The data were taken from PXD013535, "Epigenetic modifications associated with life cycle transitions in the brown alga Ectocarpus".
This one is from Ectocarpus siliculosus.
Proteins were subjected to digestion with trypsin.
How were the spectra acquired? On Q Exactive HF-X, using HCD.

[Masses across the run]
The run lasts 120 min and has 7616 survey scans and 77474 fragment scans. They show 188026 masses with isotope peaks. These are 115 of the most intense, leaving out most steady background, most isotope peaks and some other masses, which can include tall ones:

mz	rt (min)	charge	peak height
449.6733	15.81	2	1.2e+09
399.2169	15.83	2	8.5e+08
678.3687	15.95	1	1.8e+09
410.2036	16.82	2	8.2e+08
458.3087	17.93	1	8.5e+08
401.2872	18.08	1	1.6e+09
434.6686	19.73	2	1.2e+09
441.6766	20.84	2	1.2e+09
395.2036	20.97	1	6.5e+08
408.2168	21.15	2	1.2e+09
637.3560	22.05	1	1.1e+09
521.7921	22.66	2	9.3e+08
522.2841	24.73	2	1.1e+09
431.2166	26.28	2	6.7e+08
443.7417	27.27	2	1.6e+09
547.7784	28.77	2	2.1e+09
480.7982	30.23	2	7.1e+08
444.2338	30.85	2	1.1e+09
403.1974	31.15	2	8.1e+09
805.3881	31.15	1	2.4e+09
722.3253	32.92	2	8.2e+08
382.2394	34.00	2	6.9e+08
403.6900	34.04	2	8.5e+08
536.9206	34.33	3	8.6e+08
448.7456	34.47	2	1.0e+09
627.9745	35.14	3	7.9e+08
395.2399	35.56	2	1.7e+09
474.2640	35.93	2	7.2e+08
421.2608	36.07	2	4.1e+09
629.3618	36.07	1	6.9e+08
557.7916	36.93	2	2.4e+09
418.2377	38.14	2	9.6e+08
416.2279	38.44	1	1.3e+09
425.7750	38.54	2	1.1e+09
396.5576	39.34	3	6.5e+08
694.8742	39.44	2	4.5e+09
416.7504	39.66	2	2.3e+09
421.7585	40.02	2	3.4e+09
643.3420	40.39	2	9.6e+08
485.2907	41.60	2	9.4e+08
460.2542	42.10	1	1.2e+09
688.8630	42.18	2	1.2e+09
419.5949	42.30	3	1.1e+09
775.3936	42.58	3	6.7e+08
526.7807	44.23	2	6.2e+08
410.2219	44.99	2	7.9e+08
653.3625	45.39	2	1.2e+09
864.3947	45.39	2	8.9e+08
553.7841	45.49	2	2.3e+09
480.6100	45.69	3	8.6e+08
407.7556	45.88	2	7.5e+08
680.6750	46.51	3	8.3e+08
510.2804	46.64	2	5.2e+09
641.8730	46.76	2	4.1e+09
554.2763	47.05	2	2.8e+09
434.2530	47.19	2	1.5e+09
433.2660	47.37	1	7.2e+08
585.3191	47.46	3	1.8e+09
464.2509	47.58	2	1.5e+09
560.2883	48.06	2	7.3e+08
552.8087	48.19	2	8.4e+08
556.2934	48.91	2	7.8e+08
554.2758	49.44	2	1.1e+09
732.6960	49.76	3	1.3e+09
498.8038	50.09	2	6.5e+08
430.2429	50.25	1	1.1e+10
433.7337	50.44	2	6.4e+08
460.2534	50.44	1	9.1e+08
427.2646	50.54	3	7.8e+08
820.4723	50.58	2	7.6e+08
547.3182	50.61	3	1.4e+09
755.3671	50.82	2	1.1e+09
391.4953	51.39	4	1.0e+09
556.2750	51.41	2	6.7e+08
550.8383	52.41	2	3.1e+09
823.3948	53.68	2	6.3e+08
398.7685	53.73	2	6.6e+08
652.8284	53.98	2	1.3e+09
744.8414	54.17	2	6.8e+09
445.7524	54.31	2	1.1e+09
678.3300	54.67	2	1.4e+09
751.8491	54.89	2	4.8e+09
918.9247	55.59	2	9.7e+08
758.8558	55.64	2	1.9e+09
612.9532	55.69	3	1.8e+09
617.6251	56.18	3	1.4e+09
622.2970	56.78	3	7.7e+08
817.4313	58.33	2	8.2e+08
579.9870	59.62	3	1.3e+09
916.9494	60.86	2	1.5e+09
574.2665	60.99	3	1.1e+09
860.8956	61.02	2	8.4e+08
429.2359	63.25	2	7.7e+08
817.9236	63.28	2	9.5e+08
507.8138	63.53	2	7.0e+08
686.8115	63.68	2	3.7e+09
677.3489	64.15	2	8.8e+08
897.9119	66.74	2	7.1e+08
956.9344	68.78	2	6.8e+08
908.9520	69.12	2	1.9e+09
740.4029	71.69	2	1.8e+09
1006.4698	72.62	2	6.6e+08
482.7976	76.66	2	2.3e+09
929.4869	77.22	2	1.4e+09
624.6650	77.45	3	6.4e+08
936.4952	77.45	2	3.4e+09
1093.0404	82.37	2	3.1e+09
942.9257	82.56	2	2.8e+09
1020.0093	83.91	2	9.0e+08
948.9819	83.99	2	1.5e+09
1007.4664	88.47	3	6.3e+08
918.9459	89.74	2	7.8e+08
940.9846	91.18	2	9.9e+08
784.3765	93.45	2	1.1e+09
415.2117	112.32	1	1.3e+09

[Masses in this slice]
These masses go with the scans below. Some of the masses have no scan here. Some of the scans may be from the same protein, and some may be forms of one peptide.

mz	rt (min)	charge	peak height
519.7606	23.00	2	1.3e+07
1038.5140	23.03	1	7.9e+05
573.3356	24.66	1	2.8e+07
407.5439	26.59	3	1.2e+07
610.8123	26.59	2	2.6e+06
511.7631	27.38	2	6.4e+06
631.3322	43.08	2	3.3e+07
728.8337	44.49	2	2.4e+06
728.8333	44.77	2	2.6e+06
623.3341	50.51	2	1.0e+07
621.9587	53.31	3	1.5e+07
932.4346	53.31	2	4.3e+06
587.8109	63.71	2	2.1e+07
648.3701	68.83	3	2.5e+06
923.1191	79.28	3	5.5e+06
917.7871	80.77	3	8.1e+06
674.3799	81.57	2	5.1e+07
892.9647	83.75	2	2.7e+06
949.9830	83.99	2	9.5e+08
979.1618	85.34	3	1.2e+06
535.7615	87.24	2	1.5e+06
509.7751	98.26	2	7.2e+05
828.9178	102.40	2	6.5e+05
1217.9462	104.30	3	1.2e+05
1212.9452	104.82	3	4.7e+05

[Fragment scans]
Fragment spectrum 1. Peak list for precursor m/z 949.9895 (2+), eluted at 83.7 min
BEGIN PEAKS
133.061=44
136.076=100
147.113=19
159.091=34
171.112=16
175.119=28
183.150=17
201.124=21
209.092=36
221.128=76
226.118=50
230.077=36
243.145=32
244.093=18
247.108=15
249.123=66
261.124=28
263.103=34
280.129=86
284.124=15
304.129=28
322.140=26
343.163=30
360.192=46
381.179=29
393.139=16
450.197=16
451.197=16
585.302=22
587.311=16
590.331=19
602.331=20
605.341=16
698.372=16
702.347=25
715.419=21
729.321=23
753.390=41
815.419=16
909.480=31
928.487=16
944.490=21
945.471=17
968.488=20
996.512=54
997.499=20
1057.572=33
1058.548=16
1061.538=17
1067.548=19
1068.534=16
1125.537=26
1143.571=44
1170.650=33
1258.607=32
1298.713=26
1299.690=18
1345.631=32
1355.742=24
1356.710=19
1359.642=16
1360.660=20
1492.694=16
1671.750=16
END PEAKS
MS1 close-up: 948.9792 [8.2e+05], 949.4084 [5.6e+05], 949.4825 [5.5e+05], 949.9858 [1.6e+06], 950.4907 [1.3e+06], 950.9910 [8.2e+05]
Peak identities: y1 = 133.061, y2 = 280.129, y3 = 381.179, y7 = 729.321, b2 = 243.145, b5 = 602.331, b6 = 715.419, b8 = 944.490, b9 = 1057.572, b10 = 1170.650, b12 = 1298.713, b13 = 1355.742, y2-NH3 = 263.103, b2-NH3 = 226.118, b5-NH3 = 585.302, b11-H2O 2+ = 605.341, int(GYT-H2O) = 304.129, int(GYT) = 322.140, int(IND) = 343.163, int(PYV) = 360.192, int(PYVIND) = 702.347, Y immonium = 136.076
Top hit: NKPYVINDLLGAGYTFN
ID confidence: confident, 99%
From: Light harvesting complex protein (LHCP48, D8LNK6)

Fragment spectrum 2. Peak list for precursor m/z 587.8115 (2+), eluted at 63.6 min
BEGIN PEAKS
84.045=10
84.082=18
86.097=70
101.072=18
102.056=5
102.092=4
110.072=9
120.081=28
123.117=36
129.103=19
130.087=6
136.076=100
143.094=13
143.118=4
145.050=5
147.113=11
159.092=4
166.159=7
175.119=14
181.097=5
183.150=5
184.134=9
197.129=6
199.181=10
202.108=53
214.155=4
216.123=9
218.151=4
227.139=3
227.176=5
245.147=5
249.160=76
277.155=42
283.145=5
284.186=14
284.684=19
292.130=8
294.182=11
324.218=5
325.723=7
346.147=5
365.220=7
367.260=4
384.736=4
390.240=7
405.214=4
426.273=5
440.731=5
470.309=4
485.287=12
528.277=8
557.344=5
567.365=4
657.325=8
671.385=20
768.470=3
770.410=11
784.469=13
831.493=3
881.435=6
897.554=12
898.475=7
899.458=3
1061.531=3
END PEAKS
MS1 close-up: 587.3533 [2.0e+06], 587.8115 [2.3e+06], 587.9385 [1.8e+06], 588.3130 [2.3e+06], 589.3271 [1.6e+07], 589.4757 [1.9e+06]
Peak identities: y1 = 147.113, y2 = 294.182, y3 = 365.220, y4 = 528.277, y5 = 657.325, y6 = 770.410, y7 = 898.475, y8 = 1061.531, b2 = 277.155, b3 = 405.214, b7 = 881.435, y1-H2O = 129.103, y1-NH3 = 130.087, y7-H2O 2+ = 440.731, a2 = 249.160, int(YQ) = 292.130, E-H2O immonium = 84.045, K-NH3 immonium = 84.082, L/I immonium = 86.097, Q immonium = 101.072, E immonium = 102.056, F immonium = 120.081, Y immonium = 136.076
Top hit: LYQIEYAFK
ID confidence: confident, 99%
From: Proteasome subunit alpha type (Esi_0188_0013, D7FPB2)
Another precursor seems to contribute: LYLINSPVVR/2 at m/z 587.35, with y1 = 175.119, b3 = 390.240, y4 = 470.309, y5 = 557.344, y6 = 671.385, y7 = 784.469, y8 = 897.554

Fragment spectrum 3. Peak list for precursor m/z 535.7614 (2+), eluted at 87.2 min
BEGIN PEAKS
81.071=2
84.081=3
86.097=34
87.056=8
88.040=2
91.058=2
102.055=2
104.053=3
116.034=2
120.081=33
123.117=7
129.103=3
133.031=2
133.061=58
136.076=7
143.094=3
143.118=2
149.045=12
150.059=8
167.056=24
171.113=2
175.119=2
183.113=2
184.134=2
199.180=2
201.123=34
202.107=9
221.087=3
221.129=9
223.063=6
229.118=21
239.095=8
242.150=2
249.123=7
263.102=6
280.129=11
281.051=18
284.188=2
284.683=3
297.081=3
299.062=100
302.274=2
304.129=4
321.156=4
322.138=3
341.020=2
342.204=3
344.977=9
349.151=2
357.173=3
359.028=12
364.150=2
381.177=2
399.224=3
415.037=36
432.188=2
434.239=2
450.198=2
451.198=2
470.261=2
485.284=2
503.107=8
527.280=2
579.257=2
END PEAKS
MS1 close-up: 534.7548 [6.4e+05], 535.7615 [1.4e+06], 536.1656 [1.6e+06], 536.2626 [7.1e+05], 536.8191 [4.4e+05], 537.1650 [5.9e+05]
Relative to scan 1, this peptide measures about 828.46 Da lighter. The peaks in common include scan 1's y1, y2 and y3. Moved by the same mass: scan 1's b9 to 229.118 (b2 here), b12 to 470.261 (b5 here), b13 to 527.280 (b6 here).
Peak identities: y1 = 133.061, y2 = 280.129, y3 = 381.177, b2 = 229.118, b3 = 342.204, b4 = 399.224, b5 = 470.261, b6 = 527.280, y1-NH3 = 116.034, y2-NH3 = 263.102, y3-NH3 = 364.150, a1 = 88.040, a2 = 201.123, int(LGA) = 242.150, int(GYT-H2O) = 304.129, int(GYT) = 322.138, int(GAGY) = 349.151, L/I immonium = 86.097, N immonium = 87.056, F immonium = 120.081, Y immonium = 136.076
Top hit: DLLGAGYTFN
ID confidence: confident, 99%
From: Light harvesting complex protein (LHCP48, D8LNK6)

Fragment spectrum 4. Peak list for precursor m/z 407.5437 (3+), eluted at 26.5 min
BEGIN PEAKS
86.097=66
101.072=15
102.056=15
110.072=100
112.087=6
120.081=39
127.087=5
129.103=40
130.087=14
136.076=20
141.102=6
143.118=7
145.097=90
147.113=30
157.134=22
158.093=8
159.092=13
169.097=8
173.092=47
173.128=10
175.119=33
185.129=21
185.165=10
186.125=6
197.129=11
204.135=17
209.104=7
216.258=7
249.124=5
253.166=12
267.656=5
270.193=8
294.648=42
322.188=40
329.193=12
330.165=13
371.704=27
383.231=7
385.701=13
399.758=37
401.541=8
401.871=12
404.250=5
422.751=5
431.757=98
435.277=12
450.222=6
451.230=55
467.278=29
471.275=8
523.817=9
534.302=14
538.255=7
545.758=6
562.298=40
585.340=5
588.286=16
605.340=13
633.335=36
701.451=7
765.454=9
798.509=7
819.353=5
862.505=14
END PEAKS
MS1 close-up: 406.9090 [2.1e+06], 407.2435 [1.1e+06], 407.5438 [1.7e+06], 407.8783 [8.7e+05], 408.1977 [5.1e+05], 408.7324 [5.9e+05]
Peak identities: y1 = 175.119, y2 = 322.188, y3 = 451.230, y4 = 588.286, y4 2+ = 294.648, y5 2+ = 330.165, b2 = 270.193, b4 = 562.298, b5 = 633.335, b6 2+ = 385.701, b7 2+ = 450.222, y1-NH3 = 158.093, y8-NH3 2+ = 545.758, b2-NH3 = 253.166, b2-NH3 2+ = 127.087, a4 = 534.302, a5 = 605.340, precursor-H2O 3+ = 401.541, precursor-NH3 3+ = 401.871, int(AH) = 209.104, L/I immonium = 86.097, E immonium = 102.056, H immonium = 110.072, R-NH3 immonium = 112.087, F immonium = 120.081, Y immonium = 136.076
Top hit: LRYEAHEFR
ID confidence: confident, 99%
From: Proteasome subunit alpha type (Esi_0188_0013, D7FPB2)

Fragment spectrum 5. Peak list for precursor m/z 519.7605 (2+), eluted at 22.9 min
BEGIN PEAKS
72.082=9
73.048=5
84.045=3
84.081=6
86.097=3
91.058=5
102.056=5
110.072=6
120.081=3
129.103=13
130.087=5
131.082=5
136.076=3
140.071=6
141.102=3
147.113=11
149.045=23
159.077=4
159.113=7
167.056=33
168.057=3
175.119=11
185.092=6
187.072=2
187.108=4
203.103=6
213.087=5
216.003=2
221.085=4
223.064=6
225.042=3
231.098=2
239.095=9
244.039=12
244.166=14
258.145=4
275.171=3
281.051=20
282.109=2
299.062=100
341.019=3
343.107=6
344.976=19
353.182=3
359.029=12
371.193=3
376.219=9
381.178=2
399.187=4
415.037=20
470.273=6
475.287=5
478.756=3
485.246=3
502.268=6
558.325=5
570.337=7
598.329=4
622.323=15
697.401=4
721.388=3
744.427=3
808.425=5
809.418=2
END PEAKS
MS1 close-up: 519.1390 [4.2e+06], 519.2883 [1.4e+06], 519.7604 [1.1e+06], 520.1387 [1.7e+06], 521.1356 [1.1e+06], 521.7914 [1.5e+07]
Peak identities: y1 = 147.113, y2 = 275.171, y3 = 376.219, y4 = 475.287, y5 = 622.323, y6 = 721.388, y7 = 808.425, b2 = 231.098, y1-H2O = 129.103, y1-NH3 = 130.087, y2-NH3 = 258.145, y5-CH4SO = 558.325, y7-CH4SO = 744.427, b2-H2O = 213.087, b4-H2O = 399.187, a1 = 102.056, a2 = 203.103, V immonium = 72.082, E-H2O immonium = 84.045, K-NH3 immonium = 84.081
Top hit: ETSVM(ox)VTQK
ID confidence: confident, 99%
From: Proteasome subunit alpha type (Esi_0188_0013, D7FPB2)

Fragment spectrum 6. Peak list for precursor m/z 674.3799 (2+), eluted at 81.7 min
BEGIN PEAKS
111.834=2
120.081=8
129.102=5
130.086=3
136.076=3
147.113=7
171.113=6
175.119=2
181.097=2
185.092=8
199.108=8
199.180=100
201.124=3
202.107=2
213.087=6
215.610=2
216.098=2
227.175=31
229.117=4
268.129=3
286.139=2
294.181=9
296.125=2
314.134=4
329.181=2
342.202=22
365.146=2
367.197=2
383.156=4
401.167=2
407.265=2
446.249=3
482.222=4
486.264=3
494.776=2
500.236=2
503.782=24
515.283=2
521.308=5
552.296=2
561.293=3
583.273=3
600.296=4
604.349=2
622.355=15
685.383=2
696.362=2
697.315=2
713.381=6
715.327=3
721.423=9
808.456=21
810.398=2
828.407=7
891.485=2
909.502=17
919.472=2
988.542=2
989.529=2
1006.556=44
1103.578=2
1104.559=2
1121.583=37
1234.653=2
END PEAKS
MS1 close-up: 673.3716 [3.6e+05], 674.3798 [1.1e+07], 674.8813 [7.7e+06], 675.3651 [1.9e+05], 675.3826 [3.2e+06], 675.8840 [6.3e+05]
Peak identities: y1 = 147.113, y2 = 294.181, y3 = 407.265, y4 = 521.308, y5 = 622.355, y6 = 721.423, y7 = 808.456, y8 = 909.502, y9 = 1006.556, y9 2+ = 503.782, y10 = 1121.583, y10 2+ = 561.293, b2 = 227.175, b3 = 342.202, y1-H2O = 129.102, y1-NH3 = 130.086, y5-H2O = 604.349, y8-H2O = 891.485, y8-H2O 2+ = 446.249, y9-H2O = 988.542, y9-NH3 = 989.529, y9-H2O 2+ = 494.776, y10-H2O = 1103.578, y10-NH3 = 1104.559, a2 = 199.180, int(PT-CO) = 171.113, int(PT-H2O) = 181.097, int(DP-CO) = 185.092, int(PT) = 199.108, int(VT) = 201.124, int(DP) = 213.087, int(TN) = 216.098, int(ID) = 229.117, int(PTS-H2O) = 268.129, int(PTS) = 286.139, int(DPT-H2O) = 296.125, int(DPT) = 314.134, int(TNI) = 329.181, int(DPTS) = 401.167, int(PTSVTN) = 600.296, F immonium = 120.081
Top hit: LIDPTSVTNIFK
ID confidence: confident, 99%
From: Proteasome subunit alpha type (Esi_0188_0013, D7FPB2)

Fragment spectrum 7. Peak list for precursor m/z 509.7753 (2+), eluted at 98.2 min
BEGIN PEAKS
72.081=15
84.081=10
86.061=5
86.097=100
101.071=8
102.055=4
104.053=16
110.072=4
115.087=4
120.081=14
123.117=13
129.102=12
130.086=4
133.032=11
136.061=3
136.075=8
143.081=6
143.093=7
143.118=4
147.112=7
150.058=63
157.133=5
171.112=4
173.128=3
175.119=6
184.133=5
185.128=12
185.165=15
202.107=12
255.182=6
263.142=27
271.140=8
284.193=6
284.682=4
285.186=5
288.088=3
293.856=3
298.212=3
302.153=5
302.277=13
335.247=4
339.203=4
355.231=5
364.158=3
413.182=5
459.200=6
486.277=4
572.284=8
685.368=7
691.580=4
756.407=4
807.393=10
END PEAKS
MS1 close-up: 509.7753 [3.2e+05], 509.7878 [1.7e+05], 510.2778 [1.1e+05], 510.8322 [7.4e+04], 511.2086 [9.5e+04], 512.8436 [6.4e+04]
Peak identities: y1 = 150.058, y2 = 263.142, b2 = 143.081, b3 = 271.140, b5 = 459.200, b6 = 572.284, b7 = 685.368, b8 = 756.407, a2 = 115.087, int(GI-CO) = 143.118, int(LA-CO) = 157.133, int(GI) = 171.112, int(LA) = 185.128, int(ILA) = 298.212, int(MGI) = 302.153, int(GILA) = 355.231, L/I immonium = 86.097, Q immonium = 101.071, M immonium = 104.053
Top hit: AAQMGILALM
ID confidence: confident, 99%
From: Light harvesting complex protein (LHCP48, D8LNK6)

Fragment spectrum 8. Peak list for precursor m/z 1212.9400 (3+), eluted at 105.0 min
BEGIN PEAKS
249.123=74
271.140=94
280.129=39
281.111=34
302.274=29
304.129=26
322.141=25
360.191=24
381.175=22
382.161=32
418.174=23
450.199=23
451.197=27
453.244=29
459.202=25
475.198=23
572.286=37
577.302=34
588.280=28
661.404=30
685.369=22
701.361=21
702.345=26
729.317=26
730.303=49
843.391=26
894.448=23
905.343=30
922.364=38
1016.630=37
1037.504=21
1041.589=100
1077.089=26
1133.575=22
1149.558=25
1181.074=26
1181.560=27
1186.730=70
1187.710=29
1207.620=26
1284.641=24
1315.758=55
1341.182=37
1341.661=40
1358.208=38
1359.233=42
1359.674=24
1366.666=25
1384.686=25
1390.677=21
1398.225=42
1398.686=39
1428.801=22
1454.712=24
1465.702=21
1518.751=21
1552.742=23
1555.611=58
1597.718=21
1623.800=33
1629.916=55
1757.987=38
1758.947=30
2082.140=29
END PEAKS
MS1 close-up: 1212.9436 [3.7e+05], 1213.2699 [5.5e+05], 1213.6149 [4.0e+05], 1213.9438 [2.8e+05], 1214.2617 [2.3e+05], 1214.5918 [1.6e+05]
Peak identities: y2 = 280.129, y3 = 381.175, y7 = 729.317, b3 = 271.140, b4 = 418.174, b5 = 475.198, b6 = 588.280, b7 = 701.361, b15 = 1623.800, b24 2+ = 1341.661
Top hit: AAQM(ox)GILALMVHEELNN(deam)KPYVINDLLGAGYTFN
ID confidence: unlikely, 20%
Next best: AAQMGILALM(ox)VHEELNN(deam)KPYVINDLLGAGYTFN (unlikely, 20%); AAQM(ox)GILALMVHEELN(deam)NKPYVINDLLGAGYTFN (unlikely, 20%); AAQM(ox)GILALMVHEELNNKPYVIN(deam)DLLGAGYTFN (unlikely, 20%)
Same sequence; the site is what is uncertain.
From: Light harvesting complex protein (LHCP48, D8LNK6), if the peptide is right

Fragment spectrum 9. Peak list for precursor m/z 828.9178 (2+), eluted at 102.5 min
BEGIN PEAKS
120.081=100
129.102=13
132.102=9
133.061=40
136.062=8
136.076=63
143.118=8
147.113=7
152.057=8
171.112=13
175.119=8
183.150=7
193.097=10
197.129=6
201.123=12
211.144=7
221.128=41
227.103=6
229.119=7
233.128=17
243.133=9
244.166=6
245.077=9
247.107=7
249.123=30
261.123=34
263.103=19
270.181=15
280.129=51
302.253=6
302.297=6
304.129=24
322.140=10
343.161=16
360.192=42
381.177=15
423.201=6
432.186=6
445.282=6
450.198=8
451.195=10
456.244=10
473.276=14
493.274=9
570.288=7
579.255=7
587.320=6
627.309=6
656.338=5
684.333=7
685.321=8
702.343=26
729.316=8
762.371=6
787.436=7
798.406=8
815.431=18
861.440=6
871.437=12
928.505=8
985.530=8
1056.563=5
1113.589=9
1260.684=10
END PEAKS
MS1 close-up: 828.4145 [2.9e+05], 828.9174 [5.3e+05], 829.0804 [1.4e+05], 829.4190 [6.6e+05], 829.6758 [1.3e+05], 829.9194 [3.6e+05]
Compared with scan 1, the neutral mass is about 242.14 Da lighter. Shared peaks include scan 1's y1, y2, y3 and y7. Moved by the same mass: that scan's b5 to 360.192 (b3 here), b6 to 473.276 (b4 here), b8 to 702.343 (b6 here), b9 to 815.431 (b7 here), b10 to 928.505 (b8 here).
Peak identities: y1 = 133.061, y2 = 280.129, y3 = 381.177, y7 = 729.316, b2 = 261.123, b3 = 360.192, b4 = 473.276, b5 = 587.320, b6 = 702.343, b7 = 815.431, b8 = 928.505, b9 = 985.530, b10 = 1056.563, b11 = 1113.589, y2-NH3 = 263.103, b5-NH3 = 570.288, b6-H2O = 684.333, b6-NH3 = 685.321, b7-NH3 = 798.406, a2 = 233.128, a4 = 445.282, a7 = 787.436, int(LG-CO) = 143.118, int(LG) = 171.112, int(DL-CO) = 201.123, int(TF-CO) = 221.128, int(DL) = 229.119, int(TF) = 249.123, int(GYT-H2O) = 304.129, int(GYT) = 322.140, int(IND) = 343.161, int(INDL) = 456.244, F immonium = 120.081, Y immonium = 136.076
Top hit: PYVINDLLGAGYTFN
ID confidence: confident, 99%
From: Light harvesting complex protein (LHCP48, D8LNK6)

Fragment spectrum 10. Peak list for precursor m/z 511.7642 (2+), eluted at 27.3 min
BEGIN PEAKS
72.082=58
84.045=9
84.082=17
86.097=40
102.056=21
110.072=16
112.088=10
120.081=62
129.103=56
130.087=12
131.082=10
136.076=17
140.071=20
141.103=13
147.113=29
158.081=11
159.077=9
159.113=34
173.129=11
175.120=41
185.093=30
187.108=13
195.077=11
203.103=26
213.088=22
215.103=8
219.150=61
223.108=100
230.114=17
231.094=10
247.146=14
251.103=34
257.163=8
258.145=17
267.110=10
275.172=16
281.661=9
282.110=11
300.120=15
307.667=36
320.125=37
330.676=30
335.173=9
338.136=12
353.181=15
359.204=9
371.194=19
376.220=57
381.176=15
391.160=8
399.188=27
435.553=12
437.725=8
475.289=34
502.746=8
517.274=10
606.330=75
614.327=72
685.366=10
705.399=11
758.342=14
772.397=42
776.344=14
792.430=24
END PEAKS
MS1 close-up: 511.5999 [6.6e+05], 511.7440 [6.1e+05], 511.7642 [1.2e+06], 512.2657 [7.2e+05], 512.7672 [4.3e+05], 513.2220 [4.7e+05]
Against scan 5, this peptide measures about 15.99 Da lighter. Shared peaks include scan 5's y1, y2, y3 and y4. Shifted by that mass: that scan's y5 to 606.330, y6 to 705.399, y7 to 792.430.
Peak identities: y1 = 147.113, y2 = 275.172, y3 = 376.220, y4 = 475.289, y5 = 606.330, y6 = 705.399, y7 = 792.430, y1-H2O = 129.103, y1-NH3 = 130.087, y2-H2O = 257.163, y2-NH3 = 258.145, b2-H2O = 213.088, b3-H2O = 300.120, b4-H2O = 399.188, a1 = 102.056, a2 = 203.103, V immonium = 72.082, E-H2O immonium = 84.045, K-NH3 immonium = 84.082
Top hit: ETSVMVTQK
ID confidence: confident, 99%
From: Proteasome subunit alpha type (Esi_0188_0013, D7FPB2)
Another precursor seems to contribute: SYSAPSAPSR/2 at m/z 511.75, with y1 = 175.120, b2 = 251.103, b3 = 338.136, y3 = 359.204, y5 = 517.274, y6 = 614.327, y7 = 685.366, y8 = 772.397

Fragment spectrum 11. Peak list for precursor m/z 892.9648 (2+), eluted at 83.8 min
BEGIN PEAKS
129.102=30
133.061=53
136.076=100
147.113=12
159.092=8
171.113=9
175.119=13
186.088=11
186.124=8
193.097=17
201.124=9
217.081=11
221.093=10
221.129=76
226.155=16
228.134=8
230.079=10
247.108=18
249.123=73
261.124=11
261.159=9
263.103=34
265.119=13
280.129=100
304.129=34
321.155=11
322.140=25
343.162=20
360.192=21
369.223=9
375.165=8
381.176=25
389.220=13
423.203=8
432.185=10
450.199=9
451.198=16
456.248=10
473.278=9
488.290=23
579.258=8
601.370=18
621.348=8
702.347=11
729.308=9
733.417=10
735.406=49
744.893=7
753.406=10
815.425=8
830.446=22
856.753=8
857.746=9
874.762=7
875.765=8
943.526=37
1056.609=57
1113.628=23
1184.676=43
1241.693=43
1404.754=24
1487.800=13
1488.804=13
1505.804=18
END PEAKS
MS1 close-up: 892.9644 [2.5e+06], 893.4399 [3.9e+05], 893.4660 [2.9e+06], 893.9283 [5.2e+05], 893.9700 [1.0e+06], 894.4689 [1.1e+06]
Compared with scan 1, this peptide measures about 114.05 Da lighter. The peaks in common include that scan's y1, y2 and y3. Shifted by that mass: that scan's b5 to 488.290 (b4 here), b6 to 601.370 (b5 here), b8 to 830.446 (b7 here), b9 to 943.526 (b8 here), b10 to 1056.609 (b9 here).
Peak identities: y1 = 133.061, y2 = 280.129, y3 = 381.176, b2 = 226.155, b3 = 389.220, b4 = 488.290, b5 = 601.370, b7 = 830.446, b8 = 943.526, b9 = 1056.609, b10 = 1113.628, b11 = 1184.676, b12 = 1241.693, b12 2+ = 621.348, b13 = 1404.754, b14 = 1505.804, b14 2+ = 753.406, y2-NH3 = 263.103, b14-H2O = 1487.800, b14-NH3 2+ = 744.893, int(LG) = 171.113, int(GAG) = 186.088, int(GY-CO) = 193.097, int(GY) = 221.093, int(TF-CO) = 221.129, int(IN) = 228.134, int(ND) = 230.079, int(YT-H2O) = 247.108, int(TF) = 249.123, int(PY) = 261.124, int(YT) = 265.119, int(GYT-H2O) = 304.129, int(GYT) = 322.140, int(IND) = 343.162, int(PYV) = 360.192, int(INDL) = 456.248, int(PYVI) = 473.278, int(PYVIND) = 702.347, Y immonium = 136.076, b14-H2O isotope = 1488.804
Top hit: KPYVINDLLGAGYTFN
ID confidence: confident, 99%
From: Light harvesting complex protein (LHCP48, D8LNK6)

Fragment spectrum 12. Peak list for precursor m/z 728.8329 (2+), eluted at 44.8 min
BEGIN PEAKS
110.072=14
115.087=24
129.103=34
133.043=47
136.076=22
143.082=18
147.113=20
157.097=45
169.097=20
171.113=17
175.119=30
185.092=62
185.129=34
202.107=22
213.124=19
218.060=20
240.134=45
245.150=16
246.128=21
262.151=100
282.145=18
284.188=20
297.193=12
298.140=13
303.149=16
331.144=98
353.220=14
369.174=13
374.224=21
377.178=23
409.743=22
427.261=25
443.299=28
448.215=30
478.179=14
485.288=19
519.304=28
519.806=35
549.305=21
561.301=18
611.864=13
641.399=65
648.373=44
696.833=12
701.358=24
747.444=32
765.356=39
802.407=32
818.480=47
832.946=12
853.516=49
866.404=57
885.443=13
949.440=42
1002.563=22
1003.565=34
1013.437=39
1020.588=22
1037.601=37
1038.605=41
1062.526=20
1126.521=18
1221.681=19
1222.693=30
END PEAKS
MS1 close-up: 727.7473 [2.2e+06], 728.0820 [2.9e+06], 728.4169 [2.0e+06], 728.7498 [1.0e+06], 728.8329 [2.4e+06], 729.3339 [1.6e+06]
Peak identities: y1 = 175.119, y2 = 262.151, y3 = 377.178, y4 = 448.215, y5 = 561.301, y7 = 765.356, y8 = 866.404, y9 = 1013.437, y10 = 1126.521, b2 = 171.113, b3 = 331.144, y7-CH4SO = 701.358, y8-CH4SO = 802.407, y9-CH4SO = 949.440, y10-CH4SO = 1062.526, a3 = 303.149, precursor-CH4SO 2+ = 696.833, int(GC(cam)LM(ox)) = 478.179, C(cam) immonium = 133.043
Top hit: IGC(cam)LM(ox)TGM(ox)IADSR
ID confidence: confident, 99%
From: Proteasome subunit alpha type (Esi_0188_0013, D7FPB2)

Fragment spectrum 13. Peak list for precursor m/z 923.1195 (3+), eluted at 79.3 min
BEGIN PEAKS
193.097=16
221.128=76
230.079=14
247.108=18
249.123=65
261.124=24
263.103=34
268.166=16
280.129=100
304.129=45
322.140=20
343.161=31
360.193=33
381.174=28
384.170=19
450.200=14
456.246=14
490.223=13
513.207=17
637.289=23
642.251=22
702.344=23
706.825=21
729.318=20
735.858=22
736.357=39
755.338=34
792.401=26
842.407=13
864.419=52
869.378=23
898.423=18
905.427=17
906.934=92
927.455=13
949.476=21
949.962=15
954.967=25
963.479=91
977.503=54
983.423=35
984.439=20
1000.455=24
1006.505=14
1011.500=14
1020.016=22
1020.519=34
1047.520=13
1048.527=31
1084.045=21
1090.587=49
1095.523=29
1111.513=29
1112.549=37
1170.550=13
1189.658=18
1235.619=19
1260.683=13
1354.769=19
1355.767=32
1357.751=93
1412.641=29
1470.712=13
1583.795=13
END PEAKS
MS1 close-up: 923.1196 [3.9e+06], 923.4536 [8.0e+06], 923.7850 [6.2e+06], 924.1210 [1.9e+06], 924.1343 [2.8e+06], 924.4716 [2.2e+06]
Relative to scan 1, this peptide measures about 868.37 Da heavier. Shared peaks include scan 1's y2, y3 and y7. Moved by the same mass: scan 1's b2 to 1111.513 (b9 here), b5 to 1470.712 (b12 here), b6 to 1583.795 (b13 here).
Peak identities: y2 = 280.129, y3 = 381.174, y7 = 729.318, y8 = 842.407, b2 = 247.108, b3 = 384.170, b4 = 513.207, b5 = 642.251, b6 = 755.338, b7 = 869.378, b8 = 983.423, b9 = 1111.513, b12 = 1470.712, b12 2+ = 735.858, b13 = 1583.795, b13 2+ = 792.401, b15 2+ = 906.934, b16 2+ = 963.479, b17 2+ = 1020.016, b18 2+ = 1048.527, b19 2+ = 1084.045, b20 2+ = 1112.549, y2-NH3 = 263.103, b9-CH4SO = 1047.520, b15-NH3 2+ = 898.423, b16-NH3 2+ = 954.967, b17-NH3 2+ = 1011.500, b22-H2O 2+ = 1235.619, int(TF-CO) = 221.128, int(ND) = 230.079, int(TF) = 249.123, int(PY) = 261.124, int(GYT-H2O) = 304.129, int(GYT) = 322.140, int(IND) = 343.161, int(PYV) = 360.193, int(INDL) = 456.246, int(PYVIND) = 702.344, b12 2+ isotope = 736.357, b17 2+ isotope = 1020.519
Top hit: M(ox)VHEELNNKPYVINDLLGAGYTFN
ID confidence: probable, 90%
Next best: MVH(ox)EELNNKPYVINDLLGAGYTFN (unlikely, 5%)
Same sequence; the site is what is uncertain.
From: Light harvesting complex protein (LHCP48, D8LNK6)

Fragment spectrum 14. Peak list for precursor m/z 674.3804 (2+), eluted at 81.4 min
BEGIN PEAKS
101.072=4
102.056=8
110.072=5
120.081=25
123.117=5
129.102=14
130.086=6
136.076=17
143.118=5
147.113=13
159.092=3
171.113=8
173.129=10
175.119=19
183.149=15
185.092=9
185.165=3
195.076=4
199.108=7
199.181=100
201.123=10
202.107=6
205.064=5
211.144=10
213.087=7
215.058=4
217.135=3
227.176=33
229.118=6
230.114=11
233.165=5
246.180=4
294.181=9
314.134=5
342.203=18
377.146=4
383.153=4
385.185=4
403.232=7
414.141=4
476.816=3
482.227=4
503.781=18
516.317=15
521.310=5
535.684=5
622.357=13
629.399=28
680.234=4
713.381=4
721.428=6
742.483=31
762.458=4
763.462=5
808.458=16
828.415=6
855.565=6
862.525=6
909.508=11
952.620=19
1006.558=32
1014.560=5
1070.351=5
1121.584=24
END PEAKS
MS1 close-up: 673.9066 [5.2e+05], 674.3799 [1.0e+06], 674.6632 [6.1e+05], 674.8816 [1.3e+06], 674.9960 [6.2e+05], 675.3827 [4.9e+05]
The same precursor as scan 6 and at about the same time. The peaks in common include scan 6's y4, y5, y6, y7, y8, y9, y9 2+ and y10.
Peak identities: y1 = 147.113, y2 = 294.181, y4 = 521.310, y5 = 622.357, y6 = 721.428, y7 = 808.458, y8 = 909.508, y9 = 1006.558, y9 2+ = 503.781, y10 = 1121.584, b2 = 227.176, b3 = 342.203, y1-H2O = 129.102, y1-NH3 = 130.086, a2 = 199.181, int(PT-CO) = 171.113, int(VT-CO) = 173.129, int(DP-CO) = 185.092, int(PT) = 199.108, int(VT) = 201.123, int(DP) = 213.087, int(ID) = 229.118, int(DPT) = 314.134, F immonium = 120.081
Top hit: LIDPTSVTNIFK
ID confidence: confident, 99%
From: Proteasome subunit alpha type (Esi_0188_0013, D7FPB2)

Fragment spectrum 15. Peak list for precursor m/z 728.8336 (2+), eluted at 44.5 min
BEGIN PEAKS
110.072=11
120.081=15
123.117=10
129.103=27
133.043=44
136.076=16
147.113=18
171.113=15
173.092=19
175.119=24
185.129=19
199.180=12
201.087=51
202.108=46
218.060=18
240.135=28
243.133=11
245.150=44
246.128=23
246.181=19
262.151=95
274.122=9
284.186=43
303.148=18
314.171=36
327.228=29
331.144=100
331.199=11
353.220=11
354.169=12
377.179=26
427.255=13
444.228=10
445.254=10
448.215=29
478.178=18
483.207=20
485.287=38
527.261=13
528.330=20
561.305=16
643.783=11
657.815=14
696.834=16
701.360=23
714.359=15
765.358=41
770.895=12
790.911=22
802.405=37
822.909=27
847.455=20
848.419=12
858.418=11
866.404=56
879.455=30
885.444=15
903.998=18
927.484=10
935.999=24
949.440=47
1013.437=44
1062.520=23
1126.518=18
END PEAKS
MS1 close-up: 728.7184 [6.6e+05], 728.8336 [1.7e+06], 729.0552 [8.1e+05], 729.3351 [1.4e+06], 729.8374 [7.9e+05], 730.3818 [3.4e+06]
The same precursor as scan 12 and at about the same time. Shared peaks include that scan's y2, y3, y4, y5, y7, y8, y9 and y10.
Peak identities: y1 = 175.119, y2 = 262.151, y3 = 377.179, y4 = 448.215, y5 = 561.305, y7 = 765.358, y8 = 866.404, y9 = 1013.437, y10 = 1126.518, y11 2+ = 643.783, b2 = 171.113, b3 = 331.144, b4 = 444.228, y7-CH4SO = 701.360, y8-CH4SO = 802.405, y9-CH4SO = 949.440, y10-CH4SO = 1062.520, b5-CH4SO = 527.261, a3 = 303.148, precursor-CH4SO 2+ = 696.834, int(GC(cam)LM(ox)) = 478.178, C(cam) immonium = 133.043
Top hit: IGC(cam)LM(ox)TGM(ox)IADSR
ID confidence: confident, 99%
From: Proteasome subunit alpha type (Esi_0188_0013, D7FPB2)

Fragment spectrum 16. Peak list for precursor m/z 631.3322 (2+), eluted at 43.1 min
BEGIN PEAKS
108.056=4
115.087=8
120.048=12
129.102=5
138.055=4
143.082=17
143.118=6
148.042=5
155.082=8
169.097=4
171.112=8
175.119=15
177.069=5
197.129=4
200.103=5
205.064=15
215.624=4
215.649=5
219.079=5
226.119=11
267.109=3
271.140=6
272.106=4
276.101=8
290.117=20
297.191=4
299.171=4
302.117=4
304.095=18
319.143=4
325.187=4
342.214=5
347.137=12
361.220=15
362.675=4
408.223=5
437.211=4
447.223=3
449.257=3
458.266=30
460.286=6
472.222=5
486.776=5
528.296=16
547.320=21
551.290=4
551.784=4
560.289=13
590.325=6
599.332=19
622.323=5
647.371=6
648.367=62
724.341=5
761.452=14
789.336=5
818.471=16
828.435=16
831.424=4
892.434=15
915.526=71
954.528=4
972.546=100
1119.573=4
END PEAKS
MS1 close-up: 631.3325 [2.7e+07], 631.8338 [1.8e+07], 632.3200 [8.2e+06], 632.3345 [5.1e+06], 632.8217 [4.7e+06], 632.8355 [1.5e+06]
Peak identities: y1 = 175.119, y3 = 361.220, y4 = 460.286, y5 = 547.320, y6 = 648.367, y7 = 761.452, y8 = 818.471, y9 = 915.526, y9 2+ = 458.266, y10 = 972.546, y10 2+ = 486.776, y11 = 1119.573, y11 2+ = 560.289, b2 = 143.082, b3 = 290.117, b4 = 347.137, y9-H2O 2+ = 449.257, y10-H2O = 954.528, y11-CH4SO 2+ = 528.296, y11-H2O 2+ = 551.290, y11-NH3 2+ = 551.784, b3-CH4SO = 226.119, b3-H2O = 272.106, b6-CH4SO = 437.211, a2 = 115.087, a4 = 319.143, precursor-CH4SO 2+ = 599.332, precursor-H2O 2+ = 622.323, int(GL-CO) = 143.118, int(GP) = 155.082, int(GL) = 171.112, int(M(ox)G-CO) = 177.069, int(M(ox)G) = 205.064, int(AM(ox)) = 219.079, int(AM(ox)G) = 276.101, int(M(ox)GP) = 302.117, int(GPGL) = 325.187
Top hit: AAM(ox)GPGLTSVSVR
ID confidence: confident, 99%
From: Proteasome subunit alpha type (Esi_0188_0013, D7FPB2)

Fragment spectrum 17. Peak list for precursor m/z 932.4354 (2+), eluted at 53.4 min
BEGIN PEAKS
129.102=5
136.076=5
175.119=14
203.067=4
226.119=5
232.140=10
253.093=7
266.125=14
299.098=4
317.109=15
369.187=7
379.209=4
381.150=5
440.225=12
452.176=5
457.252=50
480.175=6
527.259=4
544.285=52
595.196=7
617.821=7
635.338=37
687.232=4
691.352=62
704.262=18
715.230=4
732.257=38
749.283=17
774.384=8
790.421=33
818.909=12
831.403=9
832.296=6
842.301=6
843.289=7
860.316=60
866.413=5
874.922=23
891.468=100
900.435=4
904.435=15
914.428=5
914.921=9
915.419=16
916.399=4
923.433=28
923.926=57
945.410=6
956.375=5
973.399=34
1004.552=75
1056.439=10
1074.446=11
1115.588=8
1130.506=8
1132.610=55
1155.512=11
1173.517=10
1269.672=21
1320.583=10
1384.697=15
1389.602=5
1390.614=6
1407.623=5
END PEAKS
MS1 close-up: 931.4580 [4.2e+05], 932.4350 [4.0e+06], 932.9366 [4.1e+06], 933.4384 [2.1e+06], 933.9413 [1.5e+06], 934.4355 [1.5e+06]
Peak identities: y1 = 175.119, y2 = 232.140, y4 = 457.252, y5 = 544.285, y6 = 691.352, y7 = 790.421, y8 = 891.468, y9 = 1004.552, y10 = 1132.610, y11 = 1269.672, y11 2+ = 635.338, y12 = 1384.697, y13 2+ = 774.384, y14 2+ = 831.403, y15 2+ = 874.922, b2 = 203.067, b3 = 317.109, b4 = 480.175, b5 = 595.196, b6 = 732.257, b7 = 860.316, b8 = 973.399, b9 = 1074.446, b10 = 1173.517, b11 = 1320.583, b12 = 1407.623, y4-NH3 = 440.225, y5-NH3 = 527.259, y10-NH3 = 1115.588, y15-NH3 2+ = 866.413, b3-H2O = 299.098, b6-NH3 = 715.230, b7-H2O = 842.301, b7-NH3 = 843.289, b8-NH3 = 956.375, b9-H2O = 1056.439, b10-H2O = 1155.512, b12-H2O = 1389.602, a4 = 452.176, a6 = 704.262, a8 = 945.410, precursor-H2O 2+ = 923.433, precursor-NH3 2+ = 923.926, int(PQ) = 226.119, int(DH) = 253.093, int(HQ) = 266.125, int(HQI) = 379.209, int(DHQ) = 381.150, Y immonium = 136.076, b12-H2O isotope = 1390.614
Top hit: DSNYDHQITVFSPQGR
ID confidence: confident, 99%
From: Proteasome subunit alpha type (Esi_0188_0013, D7FPB2)

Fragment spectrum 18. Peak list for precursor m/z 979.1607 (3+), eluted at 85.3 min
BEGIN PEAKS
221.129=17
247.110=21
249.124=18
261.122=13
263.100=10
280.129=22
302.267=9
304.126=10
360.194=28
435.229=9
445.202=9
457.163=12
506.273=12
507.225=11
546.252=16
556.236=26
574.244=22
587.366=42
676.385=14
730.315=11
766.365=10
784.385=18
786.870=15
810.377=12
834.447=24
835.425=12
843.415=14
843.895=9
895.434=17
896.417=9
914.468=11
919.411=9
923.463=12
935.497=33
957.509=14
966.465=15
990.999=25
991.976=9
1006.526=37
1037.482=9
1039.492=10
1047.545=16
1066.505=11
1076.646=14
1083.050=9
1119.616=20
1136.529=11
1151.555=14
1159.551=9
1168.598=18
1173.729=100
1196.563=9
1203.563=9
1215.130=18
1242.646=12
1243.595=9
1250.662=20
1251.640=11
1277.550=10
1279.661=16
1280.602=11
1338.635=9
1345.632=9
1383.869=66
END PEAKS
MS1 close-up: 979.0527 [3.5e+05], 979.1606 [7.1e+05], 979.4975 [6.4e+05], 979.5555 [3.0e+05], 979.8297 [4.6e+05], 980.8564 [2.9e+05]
Against scan 13, the neutral mass is about 168.12 Da heavier. Shared peaks include scan 13's y2. Shifted by that mass, divided by the ion's charge: scan 13's b5 to 810.377 (b7 here), b6 to 923.463 (b8 here), b8 to 1151.555 (b10 here), b9 to 1279.661 (b11 here), b15 2+ to 990.999 (b17 2+ here).
Peak identities: y2 = 280.129, b7 = 810.377, b8 = 923.463, b10 = 1151.555, b11 = 1279.661, b17 2+ = 990.999, b18 2+ = 1047.545, y2-NH3 = 263.100, y12-NH3 = 1280.602
Top hit: ALMVHEELNNKPYVINDLLGAGYTFN
ID confidence: probable, 90%
From: Light harvesting complex protein (LHCP48, D8LNK6)

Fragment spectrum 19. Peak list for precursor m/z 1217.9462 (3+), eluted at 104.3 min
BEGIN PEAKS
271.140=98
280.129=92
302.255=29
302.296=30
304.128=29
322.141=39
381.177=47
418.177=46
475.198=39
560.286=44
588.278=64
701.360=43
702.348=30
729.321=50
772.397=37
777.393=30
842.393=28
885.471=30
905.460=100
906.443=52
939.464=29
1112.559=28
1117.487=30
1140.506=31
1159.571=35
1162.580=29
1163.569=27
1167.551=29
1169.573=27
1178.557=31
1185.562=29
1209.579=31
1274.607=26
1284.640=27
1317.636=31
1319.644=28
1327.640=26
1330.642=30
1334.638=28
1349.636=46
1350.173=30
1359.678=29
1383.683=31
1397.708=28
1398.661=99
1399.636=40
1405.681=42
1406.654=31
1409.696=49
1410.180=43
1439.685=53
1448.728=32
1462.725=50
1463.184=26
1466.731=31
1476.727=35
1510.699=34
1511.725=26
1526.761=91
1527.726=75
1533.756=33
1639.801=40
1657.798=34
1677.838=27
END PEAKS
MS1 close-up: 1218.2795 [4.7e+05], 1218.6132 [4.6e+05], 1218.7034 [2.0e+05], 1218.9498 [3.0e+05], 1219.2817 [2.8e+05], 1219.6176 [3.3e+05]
Peak identities: y2 = 280.129, y3 = 381.177, y7 = 729.321, y8 = 842.393, b3 = 271.140, b4 = 418.177, b5 = 475.198, b6 = 588.278, b7 = 701.360, b8 = 772.397, b9 = 885.471, b13 = 1397.708, b14 = 1526.761, b15 = 1639.801, y11-NH3 = 1167.551, b21-NH3 2+ = 1169.573, b31-H2O 2+ = 1677.838, a6 = 560.286, int(GYT-H2O) = 304.128, int(GYT) = 322.141, int(PYVIND) = 702.348
Top hit: AAQM(ox)GILALM(ox)VHEELNNKPYVINDLLGAGYTFN
ID confidence: unlikely, 35%
From: Light harvesting complex protein (LHCP48, D8LNK6), if the peptide is right

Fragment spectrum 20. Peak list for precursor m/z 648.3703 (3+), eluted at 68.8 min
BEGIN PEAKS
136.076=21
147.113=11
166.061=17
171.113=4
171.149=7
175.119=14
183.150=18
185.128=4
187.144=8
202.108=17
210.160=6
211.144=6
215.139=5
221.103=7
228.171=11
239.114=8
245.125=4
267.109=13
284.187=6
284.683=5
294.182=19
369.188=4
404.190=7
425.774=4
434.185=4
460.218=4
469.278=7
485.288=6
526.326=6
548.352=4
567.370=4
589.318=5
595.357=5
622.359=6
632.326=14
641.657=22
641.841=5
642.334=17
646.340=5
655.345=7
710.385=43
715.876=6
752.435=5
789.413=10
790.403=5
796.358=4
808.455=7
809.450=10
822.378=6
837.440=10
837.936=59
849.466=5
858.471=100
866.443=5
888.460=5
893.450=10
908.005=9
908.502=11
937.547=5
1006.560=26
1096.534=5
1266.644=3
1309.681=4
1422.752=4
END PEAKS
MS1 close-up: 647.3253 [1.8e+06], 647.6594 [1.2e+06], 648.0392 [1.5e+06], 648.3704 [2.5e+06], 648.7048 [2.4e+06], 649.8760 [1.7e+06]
Against scan 14, this peptide measures about 595.34 Da heavier. Recurring here: that scan's y1, y2, y5, y7 and y9. Shifted by that mass: that scan's b3 to 937.547 (b8 here).
Peak identities: y1 = 147.113, y2 = 294.182, y5 = 622.359, y7 = 808.455, y9 = 1006.560, y13 2+ = 752.435, y15 2+ = 858.471, y16 2+ = 908.005, b2 = 228.171, b8 = 937.547, b8 2+ = 469.278, y15-H2O 2+ = 849.466, b2-H2O = 210.160, b2-NH3 = 211.144, int(PDR) = 369.188, int(PDRLI) = 595.357, int(PDRLID) = 710.385, y16 2+ isotope = 908.502
Top hit: KVPDRLIDPTSVTNIFK
ID confidence: confident, 99%
From: Proteasome subunit alpha type (Esi_0188_0013, D7FPB2)

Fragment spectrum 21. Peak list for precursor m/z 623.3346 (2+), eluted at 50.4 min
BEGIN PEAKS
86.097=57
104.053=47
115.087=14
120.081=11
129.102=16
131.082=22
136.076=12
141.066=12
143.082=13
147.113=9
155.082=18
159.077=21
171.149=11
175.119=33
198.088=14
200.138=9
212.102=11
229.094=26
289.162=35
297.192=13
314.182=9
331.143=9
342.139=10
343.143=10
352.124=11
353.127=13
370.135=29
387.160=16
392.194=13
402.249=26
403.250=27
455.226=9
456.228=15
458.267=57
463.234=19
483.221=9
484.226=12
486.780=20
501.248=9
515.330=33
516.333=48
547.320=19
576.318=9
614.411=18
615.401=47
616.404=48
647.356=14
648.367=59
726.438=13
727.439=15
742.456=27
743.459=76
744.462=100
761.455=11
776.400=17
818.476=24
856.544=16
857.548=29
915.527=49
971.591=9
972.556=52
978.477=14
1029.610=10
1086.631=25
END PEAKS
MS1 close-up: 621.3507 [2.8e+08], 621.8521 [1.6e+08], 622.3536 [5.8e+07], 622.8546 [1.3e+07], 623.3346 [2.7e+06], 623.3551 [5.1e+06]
Relative to scan 16, the neutral mass is about 16.00 Da lighter. Recurring here: that scan's y5, y6, y7, y8, y9, y9 2+, y10 and y10 2+. Moved by the same mass: scan 16's b4 to 331.143.
Peak identities: y1 = 175.119, y5 = 547.320, y6 = 648.367, y7 = 761.455, y8 = 818.476, y9 = 915.527, y9 2+ = 458.267, y10 = 972.556, y10 2+ = 486.780, b2 = 143.082, b4 = 331.143, a2 = 115.087, int(GPG) = 212.102, int(MGPG) = 343.143, L/I immonium = 86.097, M immonium = 104.053
Top hit: AAMGPGLTSVSVR
ID confidence: confident, 99%
From: Proteasome subunit alpha type (Esi_0188_0013, D7FPB2)

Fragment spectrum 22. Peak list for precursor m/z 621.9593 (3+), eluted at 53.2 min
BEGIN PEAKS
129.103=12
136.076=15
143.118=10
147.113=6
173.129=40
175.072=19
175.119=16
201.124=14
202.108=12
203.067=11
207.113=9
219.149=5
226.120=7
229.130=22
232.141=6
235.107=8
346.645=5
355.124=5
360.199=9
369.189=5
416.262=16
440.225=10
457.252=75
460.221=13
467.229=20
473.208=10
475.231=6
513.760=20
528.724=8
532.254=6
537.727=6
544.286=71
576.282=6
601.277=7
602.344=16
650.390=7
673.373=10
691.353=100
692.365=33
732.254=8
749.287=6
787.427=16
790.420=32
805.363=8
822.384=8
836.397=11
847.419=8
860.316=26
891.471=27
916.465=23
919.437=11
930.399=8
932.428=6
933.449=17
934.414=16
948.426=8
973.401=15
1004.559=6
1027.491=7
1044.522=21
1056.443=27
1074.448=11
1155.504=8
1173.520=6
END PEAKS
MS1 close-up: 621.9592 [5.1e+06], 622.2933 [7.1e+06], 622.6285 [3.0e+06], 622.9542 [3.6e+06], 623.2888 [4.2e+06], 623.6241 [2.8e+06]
The same neutral mass as scan 17, at another charge and at about the same time. Shared peaks include scan 17's y1, y2, y4, y5, y6, y7, y8 and y9.
Peak identities: y1 = 175.119, y2 = 232.141, y3 = 360.199, y4 = 457.252, y4 2+ = 229.130, y5 = 544.286, y6 = 691.353, y7 = 790.420, y8 = 891.471, y9 = 1004.559, b2 = 203.067, b6 = 732.254, b7 = 860.316, b8 = 973.401, b9 = 1074.448, b9 2+ = 537.727, b10 = 1173.520, y4-NH3 = 440.225, b9-H2O = 1056.443, b9-H2O 2+ = 528.724, b10-H2O = 1155.504, a2 = 175.072, int(TV-CO) = 173.129, int(TV) = 201.124, int(FS-CO) = 207.113, int(PQ) = 226.120, int(FS) = 235.107, int(FSPQ) = 460.221, Y immonium = 136.076
Top hit: DSNYDHQITVFSPQGR
ID confidence: confident, 99%
From: Proteasome subunit alpha type (Esi_0188_0013, D7FPB2)

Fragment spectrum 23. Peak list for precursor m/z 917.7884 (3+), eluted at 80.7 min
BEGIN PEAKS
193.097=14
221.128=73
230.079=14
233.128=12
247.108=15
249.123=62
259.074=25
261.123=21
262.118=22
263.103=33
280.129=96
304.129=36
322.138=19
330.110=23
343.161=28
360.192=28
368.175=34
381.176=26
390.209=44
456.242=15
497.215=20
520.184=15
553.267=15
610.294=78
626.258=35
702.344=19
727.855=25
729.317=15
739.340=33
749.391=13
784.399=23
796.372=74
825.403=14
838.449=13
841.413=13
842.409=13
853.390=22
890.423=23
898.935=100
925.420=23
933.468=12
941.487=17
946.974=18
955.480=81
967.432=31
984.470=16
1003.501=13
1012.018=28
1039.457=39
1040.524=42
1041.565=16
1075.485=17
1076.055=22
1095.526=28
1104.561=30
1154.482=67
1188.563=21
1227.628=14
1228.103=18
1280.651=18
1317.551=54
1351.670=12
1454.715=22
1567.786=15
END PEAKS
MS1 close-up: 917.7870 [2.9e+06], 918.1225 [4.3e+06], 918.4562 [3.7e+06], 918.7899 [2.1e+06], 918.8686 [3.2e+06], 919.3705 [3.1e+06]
Compared with scan 13, the neutral mass is about 15.99 Da lighter. Shared peaks include that scan's y2, y3, y7 and y8. Moved by the same mass: scan 13's b3 to 368.175, b4 to 497.215, b5 to 626.258, b6 to 739.340, b7 to 853.390.
Peak identities: y2 = 280.129, y3 = 381.176, y7 = 729.317, y8 = 842.409, y9 = 955.480, b3 = 368.175, b4 = 497.215, b5 = 626.258, b6 = 739.340, b7 = 853.390, b8 = 967.432, b9 = 1095.526, b12 = 1454.715, b12 2+ = 727.855, b13 = 1567.786, b13 2+ = 784.399, b14 2+ = 841.413, b15 2+ = 898.935, b17 2+ = 1012.018, b18 2+ = 1040.524, b19 2+ = 1076.055, b20 2+ = 1104.561, y2-H2O = 262.118, y2-NH3 = 263.103, y17-NH3 2+ = 941.487, b15-NH3 2+ = 890.423, b16-NH3 2+ = 946.974, b17-NH3 2+ = 1003.501, b22-H2O 2+ = 1227.628, b22-NH3 2+ = 1228.103, int(TF-CO) = 221.128, int(ND) = 230.079, int(PY-CO) = 233.128, int(TF) = 249.123, int(PY) = 261.123, int(GYT-H2O) = 304.129, int(GYT) = 322.138, int(IND) = 343.161, int(PYV) = 360.192, int(INDL) = 456.242, int(PYVIND) = 702.344
Top hit: MVHEELNNKPYVINDLLGAGYTFN
ID confidence: confident, 99%
From: Light harvesting complex protein (LHCP48, D8LNK6)

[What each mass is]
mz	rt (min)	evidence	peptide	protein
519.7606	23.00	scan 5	ETSVM(ox)VTQK	Proteasome subunit alpha type (D7FPB2)
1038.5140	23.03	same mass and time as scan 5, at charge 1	ETSVM(ox)VTQK	Proteasome subunit alpha type (D7FPB2)
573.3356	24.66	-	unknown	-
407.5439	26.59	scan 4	LRYEAHEFR	Proteasome subunit alpha type (D7FPB2)
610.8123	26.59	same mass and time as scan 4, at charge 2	LRYEAHEFR	Proteasome subunit alpha type (D7FPB2)
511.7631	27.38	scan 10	ETSVMVTQK	Proteasome subunit alpha type (D7FPB2)
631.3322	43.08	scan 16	AAM(ox)GPGLTSVSVR	Proteasome subunit alpha type (D7FPB2)
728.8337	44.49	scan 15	IGC(cam)LM(ox)TGM(ox)IADSR	Proteasome subunit alpha type (D7FPB2)
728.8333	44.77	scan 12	IGC(cam)LM(ox)TGM(ox)IADSR	Proteasome subunit alpha type (D7FPB2)
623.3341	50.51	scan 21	AAMGPGLTSVSVR	Proteasome subunit alpha type (D7FPB2)
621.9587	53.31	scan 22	DSNYDHQITVFSPQGR	Proteasome subunit alpha type (D7FPB2)
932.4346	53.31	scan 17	DSNYDHQITVFSPQGR	Proteasome subunit alpha type (D7FPB2)
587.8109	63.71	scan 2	LYQIEYAFK	Proteasome subunit alpha type (D7FPB2)
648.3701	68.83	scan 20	KVPDRLIDPTSVTNIFK	Proteasome subunit alpha type (D7FPB2)
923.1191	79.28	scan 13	M(ox)VHEELNNKPYVINDLLGAGYTFN (site uncertain)	LHCP48
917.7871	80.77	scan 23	MVHEELNNKPYVINDLLGAGYTFN	LHCP48
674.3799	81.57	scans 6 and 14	LIDPTSVTNIFK	Proteasome subunit alpha type (D7FPB2)
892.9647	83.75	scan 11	KPYVINDLLGAGYTFN	LHCP48
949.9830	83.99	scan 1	NKPYVINDLLGAGYTFN	LHCP48
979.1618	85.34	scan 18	ALMVHEELNNKPYVINDLLGAGYTFN	LHCP48
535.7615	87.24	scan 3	DLLGAGYTFN	LHCP48
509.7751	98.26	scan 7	AAQMGILALM	LHCP48
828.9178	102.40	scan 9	PYVINDLLGAGYTFN	LHCP48
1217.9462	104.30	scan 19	AAQM(ox)GILALM(ox)VHEELNNKPYVINDLLGAGYTFN (only a guess)	LHCP48, if the peptide is right
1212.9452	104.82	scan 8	AAQM(ox)GILALMVHEELNN(deam)KPYVINDLLGAGYTFN (only a guess)	LHCP48, if the peptide is right

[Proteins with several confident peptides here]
- Scans 1, 3, 7, 9, 11, 13, 18 and 23: 7 peptides of Light harvesting complex protein (LHCP48, D8LNK6). These scans cover residues 345-377 of its 377 residues. Scans 8 and 19 may belong here too.
- Scans 2, 4, 5, 6, 10, 12, 14, 15, 16, 17, 20, 21 and 22: 8 peptides of Proteasome subunit alpha type (Esi_0188_0013, D7FPB2). These scans cover residues 4-41, 44-69, 74-86 and 92-100 of its 244 residues.